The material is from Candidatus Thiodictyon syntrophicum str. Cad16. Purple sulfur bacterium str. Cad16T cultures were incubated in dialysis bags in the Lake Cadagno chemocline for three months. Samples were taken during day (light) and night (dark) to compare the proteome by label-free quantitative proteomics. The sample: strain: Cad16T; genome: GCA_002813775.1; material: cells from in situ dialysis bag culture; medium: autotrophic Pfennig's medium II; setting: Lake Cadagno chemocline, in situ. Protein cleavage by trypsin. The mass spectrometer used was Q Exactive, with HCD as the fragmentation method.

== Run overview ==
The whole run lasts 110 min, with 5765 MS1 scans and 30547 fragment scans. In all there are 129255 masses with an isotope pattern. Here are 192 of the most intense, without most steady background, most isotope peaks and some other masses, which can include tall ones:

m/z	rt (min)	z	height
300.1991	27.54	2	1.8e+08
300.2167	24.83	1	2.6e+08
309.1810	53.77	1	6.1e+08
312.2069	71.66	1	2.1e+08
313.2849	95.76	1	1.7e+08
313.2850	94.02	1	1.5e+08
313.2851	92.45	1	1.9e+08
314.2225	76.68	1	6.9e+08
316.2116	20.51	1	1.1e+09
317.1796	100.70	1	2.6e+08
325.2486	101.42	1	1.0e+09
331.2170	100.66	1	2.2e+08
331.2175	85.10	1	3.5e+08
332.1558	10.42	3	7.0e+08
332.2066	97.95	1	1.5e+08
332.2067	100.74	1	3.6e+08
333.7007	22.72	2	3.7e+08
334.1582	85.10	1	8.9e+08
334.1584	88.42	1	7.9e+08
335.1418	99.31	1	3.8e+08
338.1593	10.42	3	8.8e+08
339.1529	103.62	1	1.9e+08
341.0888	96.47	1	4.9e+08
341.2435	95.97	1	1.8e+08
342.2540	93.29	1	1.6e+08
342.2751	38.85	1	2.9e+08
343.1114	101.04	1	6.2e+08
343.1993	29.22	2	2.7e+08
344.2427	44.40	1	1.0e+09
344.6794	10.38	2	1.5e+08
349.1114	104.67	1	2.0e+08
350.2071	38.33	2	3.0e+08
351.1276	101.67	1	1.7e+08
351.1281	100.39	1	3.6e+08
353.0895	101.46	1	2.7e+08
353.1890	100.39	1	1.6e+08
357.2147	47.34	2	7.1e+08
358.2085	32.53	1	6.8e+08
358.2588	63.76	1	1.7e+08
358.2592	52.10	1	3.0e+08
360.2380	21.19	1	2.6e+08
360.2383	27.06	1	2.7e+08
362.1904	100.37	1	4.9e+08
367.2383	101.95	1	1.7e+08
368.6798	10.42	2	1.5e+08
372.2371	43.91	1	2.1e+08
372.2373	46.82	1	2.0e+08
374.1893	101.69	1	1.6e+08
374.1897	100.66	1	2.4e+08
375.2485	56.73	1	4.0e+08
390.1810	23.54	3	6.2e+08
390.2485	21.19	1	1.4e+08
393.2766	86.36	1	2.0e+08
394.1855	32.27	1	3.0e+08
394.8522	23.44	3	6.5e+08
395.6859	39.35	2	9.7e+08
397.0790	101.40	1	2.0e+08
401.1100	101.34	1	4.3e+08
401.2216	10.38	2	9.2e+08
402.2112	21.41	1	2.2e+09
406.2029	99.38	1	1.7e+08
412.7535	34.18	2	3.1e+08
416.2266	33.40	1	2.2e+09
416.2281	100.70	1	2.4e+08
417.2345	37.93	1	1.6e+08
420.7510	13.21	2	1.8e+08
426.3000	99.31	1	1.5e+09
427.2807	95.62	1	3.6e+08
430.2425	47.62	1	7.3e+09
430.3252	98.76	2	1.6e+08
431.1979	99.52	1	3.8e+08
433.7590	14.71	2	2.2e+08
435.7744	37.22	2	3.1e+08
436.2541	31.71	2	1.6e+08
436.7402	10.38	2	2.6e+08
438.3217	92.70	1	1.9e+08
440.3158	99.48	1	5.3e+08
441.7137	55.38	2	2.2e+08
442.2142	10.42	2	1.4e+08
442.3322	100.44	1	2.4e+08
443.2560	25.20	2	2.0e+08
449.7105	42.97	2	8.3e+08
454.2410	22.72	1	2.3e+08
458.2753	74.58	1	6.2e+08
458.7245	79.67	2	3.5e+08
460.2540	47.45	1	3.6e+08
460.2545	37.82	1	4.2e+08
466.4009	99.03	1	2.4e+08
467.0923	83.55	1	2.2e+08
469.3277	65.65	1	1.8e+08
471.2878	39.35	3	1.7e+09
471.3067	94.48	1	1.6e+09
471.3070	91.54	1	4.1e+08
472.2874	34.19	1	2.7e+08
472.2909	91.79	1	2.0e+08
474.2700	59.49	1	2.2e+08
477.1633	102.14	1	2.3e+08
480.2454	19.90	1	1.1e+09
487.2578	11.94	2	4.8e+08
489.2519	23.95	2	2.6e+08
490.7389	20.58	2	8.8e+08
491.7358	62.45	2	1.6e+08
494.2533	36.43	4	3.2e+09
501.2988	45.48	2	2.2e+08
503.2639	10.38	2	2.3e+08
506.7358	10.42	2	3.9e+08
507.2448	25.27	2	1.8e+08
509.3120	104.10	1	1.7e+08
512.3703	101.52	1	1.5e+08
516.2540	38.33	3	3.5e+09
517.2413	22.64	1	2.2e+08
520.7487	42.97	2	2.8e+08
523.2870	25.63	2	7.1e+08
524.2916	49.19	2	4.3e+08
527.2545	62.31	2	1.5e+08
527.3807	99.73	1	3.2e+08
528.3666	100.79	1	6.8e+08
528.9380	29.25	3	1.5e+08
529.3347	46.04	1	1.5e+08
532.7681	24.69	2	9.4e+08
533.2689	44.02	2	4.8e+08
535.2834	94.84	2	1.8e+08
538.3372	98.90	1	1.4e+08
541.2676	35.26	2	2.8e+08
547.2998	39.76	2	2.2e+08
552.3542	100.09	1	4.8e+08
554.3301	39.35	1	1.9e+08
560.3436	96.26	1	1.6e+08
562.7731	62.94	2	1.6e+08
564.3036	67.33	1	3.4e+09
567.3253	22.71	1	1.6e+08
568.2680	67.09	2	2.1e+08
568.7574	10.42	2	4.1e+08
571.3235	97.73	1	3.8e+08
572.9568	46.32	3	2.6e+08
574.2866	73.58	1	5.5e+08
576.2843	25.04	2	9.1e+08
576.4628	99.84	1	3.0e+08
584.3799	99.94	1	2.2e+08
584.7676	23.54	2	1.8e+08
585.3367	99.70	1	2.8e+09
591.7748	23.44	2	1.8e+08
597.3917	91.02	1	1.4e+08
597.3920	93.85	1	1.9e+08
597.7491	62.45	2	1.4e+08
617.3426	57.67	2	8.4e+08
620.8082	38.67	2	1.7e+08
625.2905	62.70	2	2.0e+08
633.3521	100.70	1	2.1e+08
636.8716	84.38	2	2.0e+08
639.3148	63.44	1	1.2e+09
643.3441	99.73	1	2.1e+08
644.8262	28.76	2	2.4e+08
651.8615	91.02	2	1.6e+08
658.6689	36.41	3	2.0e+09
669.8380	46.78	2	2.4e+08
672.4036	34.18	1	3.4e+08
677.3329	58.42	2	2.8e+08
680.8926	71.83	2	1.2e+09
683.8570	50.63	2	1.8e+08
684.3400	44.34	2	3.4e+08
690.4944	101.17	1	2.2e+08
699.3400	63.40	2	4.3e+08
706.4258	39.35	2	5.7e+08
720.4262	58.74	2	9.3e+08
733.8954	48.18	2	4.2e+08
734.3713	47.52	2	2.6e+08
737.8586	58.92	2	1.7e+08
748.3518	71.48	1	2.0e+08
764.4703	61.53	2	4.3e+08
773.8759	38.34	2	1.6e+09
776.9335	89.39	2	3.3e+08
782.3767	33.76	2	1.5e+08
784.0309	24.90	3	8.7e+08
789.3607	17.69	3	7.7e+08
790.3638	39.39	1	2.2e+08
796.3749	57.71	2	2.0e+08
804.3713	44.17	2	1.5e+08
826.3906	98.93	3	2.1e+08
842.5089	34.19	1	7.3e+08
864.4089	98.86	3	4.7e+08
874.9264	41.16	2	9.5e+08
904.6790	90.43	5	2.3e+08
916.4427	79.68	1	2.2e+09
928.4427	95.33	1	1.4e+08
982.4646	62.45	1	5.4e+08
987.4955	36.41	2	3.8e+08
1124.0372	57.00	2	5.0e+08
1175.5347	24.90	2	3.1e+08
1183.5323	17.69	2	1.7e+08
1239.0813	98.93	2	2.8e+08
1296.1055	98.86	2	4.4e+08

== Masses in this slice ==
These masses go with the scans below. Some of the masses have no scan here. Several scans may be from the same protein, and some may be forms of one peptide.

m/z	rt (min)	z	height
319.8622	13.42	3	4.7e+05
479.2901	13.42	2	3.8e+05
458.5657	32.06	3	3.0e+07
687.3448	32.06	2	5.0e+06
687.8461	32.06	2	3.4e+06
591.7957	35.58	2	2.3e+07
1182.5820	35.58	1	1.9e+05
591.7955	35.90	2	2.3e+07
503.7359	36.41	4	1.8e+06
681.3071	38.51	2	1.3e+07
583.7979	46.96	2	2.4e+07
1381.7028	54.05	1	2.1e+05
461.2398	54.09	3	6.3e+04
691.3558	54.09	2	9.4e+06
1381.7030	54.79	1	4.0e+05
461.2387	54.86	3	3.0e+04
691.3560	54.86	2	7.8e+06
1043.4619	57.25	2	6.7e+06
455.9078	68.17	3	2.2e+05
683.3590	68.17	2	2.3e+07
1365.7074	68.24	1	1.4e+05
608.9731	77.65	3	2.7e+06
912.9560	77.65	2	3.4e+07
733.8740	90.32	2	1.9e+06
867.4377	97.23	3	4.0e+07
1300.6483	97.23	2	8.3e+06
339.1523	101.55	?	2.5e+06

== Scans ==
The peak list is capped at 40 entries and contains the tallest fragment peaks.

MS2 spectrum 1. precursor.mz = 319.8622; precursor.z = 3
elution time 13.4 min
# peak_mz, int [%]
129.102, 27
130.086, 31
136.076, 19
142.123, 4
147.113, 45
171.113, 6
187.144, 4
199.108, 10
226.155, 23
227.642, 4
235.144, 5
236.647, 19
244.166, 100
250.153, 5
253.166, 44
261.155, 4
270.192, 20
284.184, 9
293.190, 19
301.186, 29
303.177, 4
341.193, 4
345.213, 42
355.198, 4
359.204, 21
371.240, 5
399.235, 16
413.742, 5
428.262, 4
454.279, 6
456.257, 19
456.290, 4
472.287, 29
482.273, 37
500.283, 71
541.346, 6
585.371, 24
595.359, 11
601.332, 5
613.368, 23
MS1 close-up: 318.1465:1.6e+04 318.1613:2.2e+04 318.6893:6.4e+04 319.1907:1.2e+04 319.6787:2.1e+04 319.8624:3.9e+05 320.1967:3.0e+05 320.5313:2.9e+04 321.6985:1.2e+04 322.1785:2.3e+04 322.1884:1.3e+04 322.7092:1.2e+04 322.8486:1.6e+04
Assignment: LRETLTPK 99%
Source protein: Adenylyl-sulfate reductase subunit alpha (THSYN_16400, A0A2K8UBE1, Candidatus Thiodictyon)
Fragment annotation:
* 147.113 = y1
* 244.166 = y2
* 345.213 = y3
* 270.192 = b2
* 399.235 = b3
* 500.283 = b4
* 613.368 = b5
* 129.102 = y1-H2O
* 130.086 = y1-NH3
* 226.155 = y2-H2O
* 413.742 = y7-H2O^2
* 253.166 = b2-NH3
* 482.273 = b4-H2O
* 595.359 = b5-H2O
* 371.240 = a3
* 472.287 = a4
* 585.371 = a5
* 171.113 = int TP-CO
* 199.108 = int TP

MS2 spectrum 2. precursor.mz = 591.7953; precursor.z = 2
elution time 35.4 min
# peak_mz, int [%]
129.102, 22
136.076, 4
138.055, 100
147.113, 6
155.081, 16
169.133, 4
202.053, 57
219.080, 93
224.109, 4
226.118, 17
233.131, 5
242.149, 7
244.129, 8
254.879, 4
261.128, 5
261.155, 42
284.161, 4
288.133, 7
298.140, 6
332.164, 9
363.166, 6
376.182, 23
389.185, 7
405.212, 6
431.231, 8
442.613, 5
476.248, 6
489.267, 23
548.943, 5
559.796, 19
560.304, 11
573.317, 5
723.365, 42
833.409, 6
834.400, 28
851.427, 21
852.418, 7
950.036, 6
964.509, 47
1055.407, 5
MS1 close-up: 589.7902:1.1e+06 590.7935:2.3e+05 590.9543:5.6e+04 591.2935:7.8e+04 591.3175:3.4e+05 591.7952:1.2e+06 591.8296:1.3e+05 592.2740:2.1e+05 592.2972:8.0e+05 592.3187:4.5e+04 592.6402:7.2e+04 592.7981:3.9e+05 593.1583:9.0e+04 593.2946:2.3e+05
Assignment: AM[+15.9949]IQYALDNK 99%
Source protein: Adenylyl-sulfate reductase subunit alpha (THSYN_16400, A0A2K8UBE1, Candidatus Thiodictyon)
Fragment annotation:
* 147.113 = y1
* 261.155 = y2
* 376.182 = y3
* 489.267 = y4
* 560.304 = y5
* 723.365 = y6
* 851.427 = y7
* 964.509 = y8
* 219.080 = b2
* 332.164 = b3
* 129.102 = y1-H2O
* 244.129 = y2-NH3
* 833.409 = y7-H2O
* 834.400 = y7-NH3
* 155.081 = b2-CH4SO
* 559.796 = parent-CH4SO^2
* 233.131 = int M[+15.9949]I-CO
* 242.149 = int IQ
* 261.128 = int M[+15.9949]I
* 363.166 = int QYA
* 389.185 = int M[+15.9949]IQ
* 405.212 = int IQY
* 476.248 = int IQYA
* 136.076 = imm(Y)

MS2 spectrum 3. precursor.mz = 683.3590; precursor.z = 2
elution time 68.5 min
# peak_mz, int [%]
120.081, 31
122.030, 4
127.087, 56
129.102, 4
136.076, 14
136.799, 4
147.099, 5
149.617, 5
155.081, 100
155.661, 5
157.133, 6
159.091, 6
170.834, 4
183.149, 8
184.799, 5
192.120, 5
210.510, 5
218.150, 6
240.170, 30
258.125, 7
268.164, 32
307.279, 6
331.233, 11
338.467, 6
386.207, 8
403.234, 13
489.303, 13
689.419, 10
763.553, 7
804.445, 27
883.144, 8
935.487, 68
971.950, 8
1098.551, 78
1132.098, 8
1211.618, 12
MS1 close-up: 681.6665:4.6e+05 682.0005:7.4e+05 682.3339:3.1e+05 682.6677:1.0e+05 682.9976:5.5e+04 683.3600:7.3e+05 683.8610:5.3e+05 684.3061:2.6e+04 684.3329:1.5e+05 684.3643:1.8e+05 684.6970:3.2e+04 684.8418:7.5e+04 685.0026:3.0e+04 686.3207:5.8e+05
Assignment: GPIYMDTVSALAK 99%
Source protein: Adenylyl-sulfate reductase subunit alpha (THSYN_16400, A0A2K8UBE1, Candidatus Thiodictyon)
Fragment annotation:
* 218.150 = y2
* 331.233 = y3
* 489.303 = y5
* 689.419 = y7
* 804.445 = y8
* 935.487 = y9
* 1098.551 = y10
* 155.081 = b2
* 268.164 = b3
* 129.102 = y1-H2O
* 127.087 = a2
* 240.170 = a3
* 136.076 = imm(Y)

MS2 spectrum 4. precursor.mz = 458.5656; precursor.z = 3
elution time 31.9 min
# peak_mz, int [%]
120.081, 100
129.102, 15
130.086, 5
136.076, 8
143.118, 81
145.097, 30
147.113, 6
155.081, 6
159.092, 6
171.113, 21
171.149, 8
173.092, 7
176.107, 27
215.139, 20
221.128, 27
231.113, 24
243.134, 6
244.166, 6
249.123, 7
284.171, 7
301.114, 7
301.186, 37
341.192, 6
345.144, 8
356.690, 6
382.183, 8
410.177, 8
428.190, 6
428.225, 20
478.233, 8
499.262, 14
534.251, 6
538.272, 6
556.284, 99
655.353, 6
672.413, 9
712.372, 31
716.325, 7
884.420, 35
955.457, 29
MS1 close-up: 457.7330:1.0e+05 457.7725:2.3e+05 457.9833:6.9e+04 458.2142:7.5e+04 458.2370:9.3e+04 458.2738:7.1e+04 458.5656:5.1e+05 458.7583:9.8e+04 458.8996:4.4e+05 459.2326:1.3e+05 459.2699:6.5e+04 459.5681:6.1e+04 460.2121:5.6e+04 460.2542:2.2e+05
Assignment: GLFTAGDGVGASGHK 99%
Source protein: Adenylyl-sulfate reductase subunit alpha (THSYN_16400, A0A2K8UBE1, Candidatus Thiodictyon)
Fragment annotation:
* 147.113 = y1
* 284.171 = y2
* 341.192 = y3
* 428.225 = y4
* 499.262 = y5
* 556.284 = y6
* 655.353 = y7
* 712.372 = y8
* 356.690 = y8^2
* 884.420 = y10
* 955.457 = y11
* 478.233 = y11^2
* 171.113 = b2
* 129.102 = y1-H2O
* 130.086 = y1-NH3
* 538.272 = y6-H2O
* 143.118 = a2
* 145.097 = int TA-CO
* 155.081 = int TA-H2O
* 173.092 = int TA
* 221.128 = int FT-CO
* 231.113 = int FT-H2O
* 249.123 = int FT
* 301.114 = int AGDG
* 120.081 = imm(F)

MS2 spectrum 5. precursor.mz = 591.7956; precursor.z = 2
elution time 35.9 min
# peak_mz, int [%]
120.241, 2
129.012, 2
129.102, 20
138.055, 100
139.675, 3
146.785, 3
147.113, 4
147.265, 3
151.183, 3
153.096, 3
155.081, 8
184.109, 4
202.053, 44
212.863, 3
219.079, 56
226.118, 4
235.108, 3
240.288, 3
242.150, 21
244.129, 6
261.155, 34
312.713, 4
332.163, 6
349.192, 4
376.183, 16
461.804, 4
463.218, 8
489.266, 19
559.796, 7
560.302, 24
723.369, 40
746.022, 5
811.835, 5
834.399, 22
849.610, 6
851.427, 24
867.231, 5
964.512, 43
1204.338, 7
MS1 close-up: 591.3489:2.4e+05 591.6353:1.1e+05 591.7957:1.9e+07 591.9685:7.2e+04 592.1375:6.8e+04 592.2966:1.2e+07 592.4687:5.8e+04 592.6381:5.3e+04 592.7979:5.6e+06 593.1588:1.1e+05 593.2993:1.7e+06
Same precursor as scan 2. Shared peaks include scan 2's y1, y2, y3, y4, y5, y6, y7 and y8.
Assignment: AM[+15.9949]IQYALDNK 99%
Source protein: Adenylyl-sulfate reductase subunit alpha (THSYN_16400, A0A2K8UBE1, Candidatus Thiodictyon)
Fragment annotation:
* 147.113 = y1
* 261.155 = y2
* 376.183 = y3
* 489.266 = y4
* 560.302 = y5
* 723.369 = y6
* 851.427 = y7
* 964.512 = y8
* 219.079 = b2
* 332.163 = b3
* 129.102 = y1-H2O
* 244.129 = y2-NH3
* 834.399 = y7-NH3
* 155.081 = b2-CH4SO
* 559.796 = parent-CH4SO^2
* 235.108 = int YA
* 242.150 = int IQ
* 463.218 = int YALD

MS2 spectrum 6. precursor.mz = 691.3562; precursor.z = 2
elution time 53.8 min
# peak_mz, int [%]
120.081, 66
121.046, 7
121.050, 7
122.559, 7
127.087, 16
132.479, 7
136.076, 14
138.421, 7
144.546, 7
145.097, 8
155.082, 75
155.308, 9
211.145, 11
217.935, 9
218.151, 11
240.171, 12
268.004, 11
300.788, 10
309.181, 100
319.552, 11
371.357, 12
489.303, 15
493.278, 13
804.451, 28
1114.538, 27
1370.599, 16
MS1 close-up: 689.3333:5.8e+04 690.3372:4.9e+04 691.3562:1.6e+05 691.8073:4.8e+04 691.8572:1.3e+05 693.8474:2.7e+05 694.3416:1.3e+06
Compared with scan 3, this peptide measures about 15.99 Da heavier. The peaks in common include that scan's b2, y2, y5 and y8. Shifted by that mass: that scan's y10 to 1114.538.
Assignment: GPIYM[+15.9949]DTVSALAK 90%
Source protein: Adenylyl-sulfate reductase subunit alpha (THSYN_16400, A0A2K8UBE1, Candidatus Thiodictyon)
Fragment annotation:
* 218.151 = y2
* 489.303 = y5
* 804.451 = y8
* 1114.538 = y10
* 155.082 = b2
* 127.087 = a2
* 240.171 = a3
* 136.076 = imm(Y)

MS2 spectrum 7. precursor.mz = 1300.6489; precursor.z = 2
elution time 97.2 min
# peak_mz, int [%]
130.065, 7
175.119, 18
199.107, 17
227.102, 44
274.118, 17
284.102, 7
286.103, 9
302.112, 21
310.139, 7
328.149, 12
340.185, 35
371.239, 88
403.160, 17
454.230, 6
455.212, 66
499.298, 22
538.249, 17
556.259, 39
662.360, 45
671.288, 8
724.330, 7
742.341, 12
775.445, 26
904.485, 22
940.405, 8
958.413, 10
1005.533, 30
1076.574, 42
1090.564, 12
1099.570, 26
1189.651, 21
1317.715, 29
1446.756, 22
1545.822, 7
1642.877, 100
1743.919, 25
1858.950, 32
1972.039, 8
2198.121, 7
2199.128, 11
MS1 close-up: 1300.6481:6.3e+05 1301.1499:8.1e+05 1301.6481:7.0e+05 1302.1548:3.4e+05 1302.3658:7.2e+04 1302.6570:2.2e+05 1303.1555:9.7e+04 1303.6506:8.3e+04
Assignment: DWTPELDTPVEQLATEIYQPVR 99%
Source protein: Adenylyl-sulfate reductase subunit alpha (THSYN_16400, A0A2K8UBE1, Candidatus Thiodictyon)
Fragment annotation:
* 175.119 = y1
* 371.239 = y3
* 499.298 = y4
* 662.360 = y5
* 775.445 = y6
* 904.485 = y7
* 1005.533 = y8
* 1076.574 = y9
* 1189.651 = y10
* 1317.715 = y11
* 1446.756 = y12
* 1545.822 = y13
* 1642.877 = y14
* 1743.919 = y15
* 1858.950 = y16
* 1972.039 = y17
* 2198.121 = y19
* 1099.570 = y19^2
* 302.112 = b2
* 403.160 = b3
* 742.341 = b6
* 958.413 = b8
* 1090.564 = y19-H2O^2
* 284.102 = b2-H2O
* 724.330 = b6-H2O
* 940.405 = b8-H2O
* 274.118 = a2
* 199.107 = int TP
* 227.102 = int PE
* 310.139 = int TPE-H2O
* 328.149 = int TPE
* 340.185 = int PEL
* 454.230 = int PVEQ
* 455.212 = int PELD
* 556.259 = int PELDT
* 2199.128 = y19 iso1

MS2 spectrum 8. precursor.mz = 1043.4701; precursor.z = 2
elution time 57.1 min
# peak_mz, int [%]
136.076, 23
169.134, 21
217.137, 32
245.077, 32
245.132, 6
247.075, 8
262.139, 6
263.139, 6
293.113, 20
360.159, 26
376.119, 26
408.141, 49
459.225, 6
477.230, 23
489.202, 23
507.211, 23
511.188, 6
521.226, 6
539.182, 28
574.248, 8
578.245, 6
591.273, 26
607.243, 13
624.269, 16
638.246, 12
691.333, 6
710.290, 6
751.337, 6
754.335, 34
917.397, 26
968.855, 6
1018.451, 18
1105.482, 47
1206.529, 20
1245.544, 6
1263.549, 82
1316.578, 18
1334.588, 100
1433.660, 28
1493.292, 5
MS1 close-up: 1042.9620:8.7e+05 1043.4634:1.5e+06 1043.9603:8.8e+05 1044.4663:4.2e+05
Assignment: IMDEYVAGTSTYYNTNDK selected as M+1 90%
Source protein: Adenylyl-sulfate reductase subunit alpha (THSYN_16400, A0A2K8UBE1, Candidatus Thiodictyon)
Fragment annotation:
* 262.139 = y2
* 477.230 = y4
* 591.273 = y5
* 754.335 = y6
* 917.397 = y7
* 1018.451 = y8
* 1105.482 = y9
* 1206.529 = y10
* 1263.549 = y11
* 1334.588 = y12
* 1433.660 = y13
* 245.132 = b2
* 360.159 = b3
* 489.202 = b4
* 751.337 = b6
* 574.248 = y5-NH3
* 1245.544 = y11-H2O
* 1316.578 = y12-H2O
* 217.137 = a2
* 245.077 = int DE
* 247.075 = int MD
* 263.139 = int YV
* 293.113 = int EY
* 376.119 = int MDE
* 408.141 = int DEY
* 507.211 = int DEYV
* 539.182 = int MDEY
* 136.076 = imm(Y)

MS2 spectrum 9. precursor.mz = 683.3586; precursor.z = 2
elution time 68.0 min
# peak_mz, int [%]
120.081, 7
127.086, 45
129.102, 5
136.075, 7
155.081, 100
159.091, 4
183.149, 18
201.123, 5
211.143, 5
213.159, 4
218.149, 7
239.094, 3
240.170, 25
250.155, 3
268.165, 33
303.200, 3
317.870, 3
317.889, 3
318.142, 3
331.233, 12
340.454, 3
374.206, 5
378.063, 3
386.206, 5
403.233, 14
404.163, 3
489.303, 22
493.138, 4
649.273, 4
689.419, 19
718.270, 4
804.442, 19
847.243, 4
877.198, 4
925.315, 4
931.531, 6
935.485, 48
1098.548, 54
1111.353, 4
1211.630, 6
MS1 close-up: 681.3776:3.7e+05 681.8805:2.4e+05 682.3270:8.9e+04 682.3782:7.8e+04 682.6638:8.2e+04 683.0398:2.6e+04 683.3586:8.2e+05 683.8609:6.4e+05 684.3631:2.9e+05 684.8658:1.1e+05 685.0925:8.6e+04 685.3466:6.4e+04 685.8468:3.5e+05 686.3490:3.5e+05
Same precursor as scan 3. The peaks in common include scan 3's b3, y2, y3, y5, y7, y8, y9 and y10.
Assignment: GPIYMDTVSALAK 99%
Source protein: Adenylyl-sulfate reductase subunit alpha (THSYN_16400, A0A2K8UBE1, Candidatus Thiodictyon)
Fragment annotation:
* 218.149 = y2
* 331.233 = y3
* 489.303 = y5
* 689.419 = y7
* 804.442 = y8
* 935.485 = y9
* 1098.548 = y10
* 1211.630 = y11
* 155.081 = b2
* 268.165 = b3
* 129.102 = y1-H2O
* 201.123 = y2-NH3
* 250.155 = b3-H2O
* 127.086 = a2
* 240.170 = a3
* 183.149 = int PI-CO
* 211.143 = int PI
* 374.206 = int PIY
* 136.075 = imm(Y)

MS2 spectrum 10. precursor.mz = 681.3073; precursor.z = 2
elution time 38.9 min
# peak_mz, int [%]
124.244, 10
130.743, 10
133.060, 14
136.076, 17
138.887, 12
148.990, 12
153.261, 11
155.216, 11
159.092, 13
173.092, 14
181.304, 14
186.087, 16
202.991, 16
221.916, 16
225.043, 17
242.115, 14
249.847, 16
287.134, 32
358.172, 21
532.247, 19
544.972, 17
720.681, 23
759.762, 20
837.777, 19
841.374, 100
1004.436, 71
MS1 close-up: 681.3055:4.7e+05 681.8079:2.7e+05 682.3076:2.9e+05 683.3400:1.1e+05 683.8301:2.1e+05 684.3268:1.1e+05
Assignment: ATNAYGEDYMVK 90%
Source protein: Adenylyl-sulfate reductase subunit alpha (THSYN_16400, A0A2K8UBE1, Candidatus Thiodictyon)
Fragment annotation:
* 841.374 = y7
* 1004.436 = y8
* 173.092 = b2
* 287.134 = b3
* 358.172 = b4
* 186.087 = int NA
* 136.076 = imm(Y)

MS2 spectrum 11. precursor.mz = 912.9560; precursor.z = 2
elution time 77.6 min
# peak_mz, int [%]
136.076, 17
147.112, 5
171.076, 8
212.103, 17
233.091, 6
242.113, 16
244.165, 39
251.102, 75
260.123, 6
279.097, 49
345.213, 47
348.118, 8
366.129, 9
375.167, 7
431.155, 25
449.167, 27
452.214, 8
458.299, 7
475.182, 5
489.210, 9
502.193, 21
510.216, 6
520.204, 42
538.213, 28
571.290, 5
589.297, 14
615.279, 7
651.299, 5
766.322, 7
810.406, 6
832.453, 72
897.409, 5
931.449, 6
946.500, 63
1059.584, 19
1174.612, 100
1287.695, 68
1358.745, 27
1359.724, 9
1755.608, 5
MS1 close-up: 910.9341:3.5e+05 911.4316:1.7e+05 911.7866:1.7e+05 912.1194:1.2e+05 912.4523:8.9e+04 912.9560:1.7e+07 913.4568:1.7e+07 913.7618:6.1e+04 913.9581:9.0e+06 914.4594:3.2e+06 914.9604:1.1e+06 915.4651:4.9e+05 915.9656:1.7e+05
Assignment: DYSTAIDINPNYITPK 99%
Source protein: Adenylyl-sulfate reductase subunit alpha (THSYN_16400, A0A2K8UBE1, Candidatus Thiodictyon)
Fragment annotation:
* 147.112 = y1
* 244.165 = y2
* 345.213 = y3
* 458.299 = y4
* 832.453 = y7
* 946.500 = y8
* 1059.584 = y9
* 1174.612 = y10
* 1287.695 = y11
* 1358.745 = y12
* 279.097 = b2
* 366.129 = b3
* 538.213 = b5
* 651.299 = b6
* 766.322 = b7
* 348.118 = b3-H2O
* 449.167 = b4-H2O
* 520.204 = b5-H2O
* 251.102 = a2
* 510.216 = a5
* 212.103 = int NP
* 242.113 = int STA-H2O
* 260.123 = int STA
* 375.167 = int PNY
* 489.210 = int NPNY
* 589.297 = int PNYIT
* 136.076 = imm(Y)

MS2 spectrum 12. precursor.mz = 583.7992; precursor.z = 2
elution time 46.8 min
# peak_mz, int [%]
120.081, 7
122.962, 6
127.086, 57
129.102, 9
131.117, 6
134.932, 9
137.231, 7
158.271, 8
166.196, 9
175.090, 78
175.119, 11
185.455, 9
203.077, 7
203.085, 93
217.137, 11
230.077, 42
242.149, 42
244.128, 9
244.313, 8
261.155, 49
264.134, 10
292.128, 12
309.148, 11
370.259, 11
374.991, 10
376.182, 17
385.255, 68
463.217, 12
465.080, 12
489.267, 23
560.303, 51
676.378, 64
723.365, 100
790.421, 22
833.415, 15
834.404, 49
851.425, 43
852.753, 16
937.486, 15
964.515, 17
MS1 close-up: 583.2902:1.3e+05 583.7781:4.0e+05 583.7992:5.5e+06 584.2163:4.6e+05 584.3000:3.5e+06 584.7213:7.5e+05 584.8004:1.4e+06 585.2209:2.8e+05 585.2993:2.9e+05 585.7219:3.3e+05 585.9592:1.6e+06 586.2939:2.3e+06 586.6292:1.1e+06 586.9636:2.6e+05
Against scan 2, the neutral mass is about 15.99 Da lighter. Shared peaks include that scan's y2, y3, y4, y5, y6, y7 and y8. Moved by the same mass: scan 2's b2 to 203.085.
Assignment: AMIQYALDNK 99%
Source protein: Adenylyl-sulfate reductase subunit alpha (THSYN_16400, A0A2K8UBE1, Candidatus Thiodictyon)
Fragment annotation:
* 261.155 = y2
* 376.182 = y3
* 489.267 = y4
* 560.303 = y5
* 723.365 = y6
* 851.425 = y7
* 964.515 = y8
* 203.085 = b2
* 129.102 = y1-H2O
* 244.128 = y2-NH3
* 833.415 = y7-H2O
* 834.404 = y7-NH3
* 175.090 = a2
* 230.077 = int DN
* 242.149 = int IQ
* 264.134 = int QY-CO
* 292.128 = int QY
* 463.217 = int YALD

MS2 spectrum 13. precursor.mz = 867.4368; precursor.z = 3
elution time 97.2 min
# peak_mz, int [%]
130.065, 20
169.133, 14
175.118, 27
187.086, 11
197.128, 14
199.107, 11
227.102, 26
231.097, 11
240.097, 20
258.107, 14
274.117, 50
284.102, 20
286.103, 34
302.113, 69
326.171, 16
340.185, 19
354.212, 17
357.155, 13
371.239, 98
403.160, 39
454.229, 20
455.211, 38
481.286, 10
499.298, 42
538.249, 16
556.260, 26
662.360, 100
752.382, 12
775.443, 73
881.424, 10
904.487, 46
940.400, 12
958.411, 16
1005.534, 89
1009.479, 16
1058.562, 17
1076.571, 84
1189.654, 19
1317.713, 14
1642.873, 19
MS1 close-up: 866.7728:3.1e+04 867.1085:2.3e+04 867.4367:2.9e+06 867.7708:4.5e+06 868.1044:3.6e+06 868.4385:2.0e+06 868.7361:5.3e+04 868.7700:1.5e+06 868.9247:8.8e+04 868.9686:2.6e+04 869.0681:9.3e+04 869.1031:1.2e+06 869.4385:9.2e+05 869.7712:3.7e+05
The same neutral mass as scan 7, in a different charge state and at about the same time. The peaks in common include that scan's y5, y6, y7, y8, y9, y10, y11 and y14.
Assignment: DWTPELDTPVEQLATEIYQPVR 99%
Source protein: Adenylyl-sulfate reductase subunit alpha (THSYN_16400, A0A2K8UBE1, Candidatus Thiodictyon)
Fragment annotation:
* 175.118 = y1
* 371.239 = y3
* 499.298 = y4
* 662.360 = y5
* 775.443 = y6
* 904.487 = y7
* 1005.534 = y8
* 1076.571 = y9
* 1189.654 = y10
* 1317.713 = y11
* 1642.873 = y14
* 302.113 = b2
* 403.160 = b3
* 958.411 = b8
* 354.212 = y3-NH3
* 481.286 = y4-H2O
* 1058.562 = y9-H2O
* 284.102 = b2-H2O
* 940.400 = b8-H2O
* 274.117 = a2
* 169.133 = int PV-CO
* 197.128 = int PV
* 199.107 = int TP
* 227.102 = int PE
* 231.097 = int TE
* 240.097 = int EQ-H2O
* 258.107 = int EQ
* 326.171 = int PVE
* 340.185 = int PEL
* 454.229 = int PVEQ
* 455.211 = int PELD
* 556.260 = int PELDT

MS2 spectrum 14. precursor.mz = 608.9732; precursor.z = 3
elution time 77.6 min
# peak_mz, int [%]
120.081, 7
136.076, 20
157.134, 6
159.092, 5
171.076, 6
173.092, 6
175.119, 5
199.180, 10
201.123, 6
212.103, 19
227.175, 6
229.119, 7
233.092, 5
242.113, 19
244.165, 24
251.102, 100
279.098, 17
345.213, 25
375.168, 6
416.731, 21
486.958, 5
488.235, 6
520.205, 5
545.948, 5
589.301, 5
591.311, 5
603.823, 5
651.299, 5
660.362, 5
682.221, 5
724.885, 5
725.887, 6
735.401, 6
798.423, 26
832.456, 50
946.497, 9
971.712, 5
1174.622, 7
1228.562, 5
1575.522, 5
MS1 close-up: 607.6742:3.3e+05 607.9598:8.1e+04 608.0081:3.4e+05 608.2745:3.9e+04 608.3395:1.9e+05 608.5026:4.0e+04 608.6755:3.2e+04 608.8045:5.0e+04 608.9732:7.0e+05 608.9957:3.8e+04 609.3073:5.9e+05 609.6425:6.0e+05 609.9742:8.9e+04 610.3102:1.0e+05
The same neutral mass as scan 11, at another charge and at about the same time. Recurring here: that scan's b2, b6, y2, y3, y7 and y8.
Assignment: DYSTAIDINPNYITPK 90%
Source protein: Adenylyl-sulfate reductase subunit alpha (THSYN_16400, A0A2K8UBE1, Candidatus Thiodictyon)
Fragment annotation:
* 244.165 = y2
* 345.213 = y3
* 735.401 = y6
* 832.456 = y7
* 416.731 = y7^2
* 946.497 = y8
* 279.098 = b2
* 651.299 = b6
* 520.205 = b5-H2O
* 251.102 = a2
* 173.092 = int TA
* 201.123 = int ID-CO
* 212.103 = int NP
* 229.119 = int ID
* 375.168 = int PNY
* 589.301 = int PNYIT
* 136.076 = imm(Y)

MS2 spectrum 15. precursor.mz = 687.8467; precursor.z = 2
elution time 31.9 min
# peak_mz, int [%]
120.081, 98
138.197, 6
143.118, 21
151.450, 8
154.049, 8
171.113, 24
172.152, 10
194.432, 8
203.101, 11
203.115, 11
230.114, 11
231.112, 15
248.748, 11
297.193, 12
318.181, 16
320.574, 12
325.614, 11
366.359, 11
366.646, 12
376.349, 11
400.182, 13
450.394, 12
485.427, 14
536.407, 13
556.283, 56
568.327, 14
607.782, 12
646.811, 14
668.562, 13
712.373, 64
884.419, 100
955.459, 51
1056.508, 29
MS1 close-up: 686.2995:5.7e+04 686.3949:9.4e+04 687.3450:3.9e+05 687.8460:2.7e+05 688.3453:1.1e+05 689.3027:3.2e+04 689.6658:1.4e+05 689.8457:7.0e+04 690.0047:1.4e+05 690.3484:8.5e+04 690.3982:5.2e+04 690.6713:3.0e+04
Assignment: GLFTAGDGVGASGHK selected as M+1 90%
Source protein: Adenylyl-sulfate reductase subunit alpha (THSYN_16400, A0A2K8UBE1, Candidatus Thiodictyon)
Fragment annotation:
* 556.283 = y6
* 712.373 = y8
* 884.419 = y10
* 955.459 = y11
* 1056.508 = y12
* 171.113 = b2
* 318.181 = b3
* 143.118 = a2
* 230.114 = int TAG
* 120.081 = imm(F)

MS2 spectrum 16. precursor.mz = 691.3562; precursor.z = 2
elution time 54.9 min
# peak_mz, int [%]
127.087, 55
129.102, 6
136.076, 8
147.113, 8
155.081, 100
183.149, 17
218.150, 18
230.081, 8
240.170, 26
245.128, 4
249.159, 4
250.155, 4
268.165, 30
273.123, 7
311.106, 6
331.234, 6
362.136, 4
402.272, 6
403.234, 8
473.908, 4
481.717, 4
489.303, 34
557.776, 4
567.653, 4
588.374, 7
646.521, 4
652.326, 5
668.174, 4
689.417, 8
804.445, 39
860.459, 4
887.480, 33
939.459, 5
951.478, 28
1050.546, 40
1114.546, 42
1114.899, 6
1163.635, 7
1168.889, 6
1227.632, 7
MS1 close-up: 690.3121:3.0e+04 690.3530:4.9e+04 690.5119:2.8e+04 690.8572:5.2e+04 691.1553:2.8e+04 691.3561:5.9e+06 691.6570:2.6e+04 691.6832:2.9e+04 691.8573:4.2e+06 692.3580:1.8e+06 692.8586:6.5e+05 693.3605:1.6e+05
Same precursor as scan 6. Recurring here: that scan's b2, y2, y5, y8 and y10.
Assignment: GPIYM[+15.9949]DTVSALAK 99%
Source protein: Adenylyl-sulfate reductase subunit alpha (THSYN_16400, A0A2K8UBE1, Candidatus Thiodictyon)
Fragment annotation:
* 147.113 = y1
* 218.150 = y2
* 331.234 = y3
* 402.272 = y4
* 489.303 = y5
* 588.374 = y6
* 689.417 = y7
* 804.445 = y8
* 951.478 = y9
* 1114.546 = y10
* 557.776 = y10^2
* 1227.632 = y11
* 155.081 = b2
* 268.165 = b3
* 129.102 = y1-H2O
* 887.480 = y9-CH4SO
* 1050.546 = y10-CH4SO
* 1163.635 = y11-CH4SO
* 250.155 = b3-H2O
* 127.087 = a2
* 240.170 = a3
* 311.106 = int YM[+15.9949]
* 136.076 = imm(Y)

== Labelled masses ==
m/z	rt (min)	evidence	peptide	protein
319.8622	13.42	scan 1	LRETLTPK	Adenylyl-sulfate reductase subunit alpha (A0A2K8UBE1)
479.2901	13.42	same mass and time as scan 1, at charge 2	LRETLTPK	Adenylyl-sulfate reductase subunit alpha (A0A2K8UBE1)
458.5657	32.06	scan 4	GLFTAGDGVGASGHK	Adenylyl-sulfate reductase subunit alpha (A0A2K8UBE1)
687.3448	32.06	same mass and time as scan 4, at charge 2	GLFTAGDGVGASGHK	Adenylyl-sulfate reductase subunit alpha (A0A2K8UBE1)
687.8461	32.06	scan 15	GLFTAGDGVGASGHK selected as M+1	Adenylyl-sulfate reductase subunit alpha (A0A2K8UBE1)
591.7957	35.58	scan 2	AM[+15.9949]IQYALDNK	Adenylyl-sulfate reductase subunit alpha (A0A2K8UBE1)
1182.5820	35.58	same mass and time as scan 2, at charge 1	AM[+15.9949]IQYALDNK	Adenylyl-sulfate reductase subunit alpha (A0A2K8UBE1)
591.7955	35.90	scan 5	AM[+15.9949]IQYALDNK	Adenylyl-sulfate reductase subunit alpha (A0A2K8UBE1)
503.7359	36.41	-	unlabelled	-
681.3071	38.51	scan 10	ATNAYGEDYMVK	Adenylyl-sulfate reductase subunit alpha (A0A2K8UBE1)
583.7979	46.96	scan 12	AMIQYALDNK	Adenylyl-sulfate reductase subunit alpha (A0A2K8UBE1)
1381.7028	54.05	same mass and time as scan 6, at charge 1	GPIYM[+15.9949]DTVSALAK	Adenylyl-sulfate reductase subunit alpha (A0A2K8UBE1)
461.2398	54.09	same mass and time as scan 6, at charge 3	GPIYM[+15.9949]DTVSALAK	Adenylyl-sulfate reductase subunit alpha (A0A2K8UBE1)
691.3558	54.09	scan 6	GPIYM[+15.9949]DTVSALAK	Adenylyl-sulfate reductase subunit alpha (A0A2K8UBE1)
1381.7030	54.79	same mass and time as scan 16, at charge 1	GPIYM[+15.9949]DTVSALAK	Adenylyl-sulfate reductase subunit alpha (A0A2K8UBE1)
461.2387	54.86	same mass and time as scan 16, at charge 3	GPIYM[+15.9949]DTVSALAK	Adenylyl-sulfate reductase subunit alpha (A0A2K8UBE1)
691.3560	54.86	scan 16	GPIYM[+15.9949]DTVSALAK	Adenylyl-sulfate reductase subunit alpha (A0A2K8UBE1)
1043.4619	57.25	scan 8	IMDEYVAGTSTYYNTNDK selected as M+1	Adenylyl-sulfate reductase subunit alpha (A0A2K8UBE1)
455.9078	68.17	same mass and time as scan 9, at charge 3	GPIYMDTVSALAK	Adenylyl-sulfate reductase subunit alpha (A0A2K8UBE1)
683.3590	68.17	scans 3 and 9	GPIYMDTVSALAK	Adenylyl-sulfate reductase subunit alpha (A0A2K8UBE1)
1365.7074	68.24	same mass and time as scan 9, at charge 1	GPIYMDTVSALAK	Adenylyl-sulfate reductase subunit alpha (A0A2K8UBE1)
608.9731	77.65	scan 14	DYSTAIDINPNYITPK	Adenylyl-sulfate reductase subunit alpha (A0A2K8UBE1)
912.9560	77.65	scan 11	DYSTAIDINPNYITPK	Adenylyl-sulfate reductase subunit alpha (A0A2K8UBE1)
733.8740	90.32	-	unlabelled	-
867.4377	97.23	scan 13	DWTPELDTPVEQLATEIYQPVR	Adenylyl-sulfate reductase subunit alpha (A0A2K8UBE1)
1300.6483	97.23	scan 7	DWTPELDTPVEQLATEIYQPVR	Adenylyl-sulfate reductase subunit alpha (A0A2K8UBE1)
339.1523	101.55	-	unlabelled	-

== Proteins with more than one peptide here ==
- Scans 1, 2, 3, 4, 5, 6, 7, 8, 9, 10, 11, 12, 13, 14, 15 and 16: 8 peptides of Adenylyl-sulfate reductase subunit alpha (THSYN_16400, A0A2K8UBE1, Candidatus Thiodictyon). These scans cover residues 300-311, 346-366, 462-476, 491-522, 529-544 and 553-570 of its 679 residues.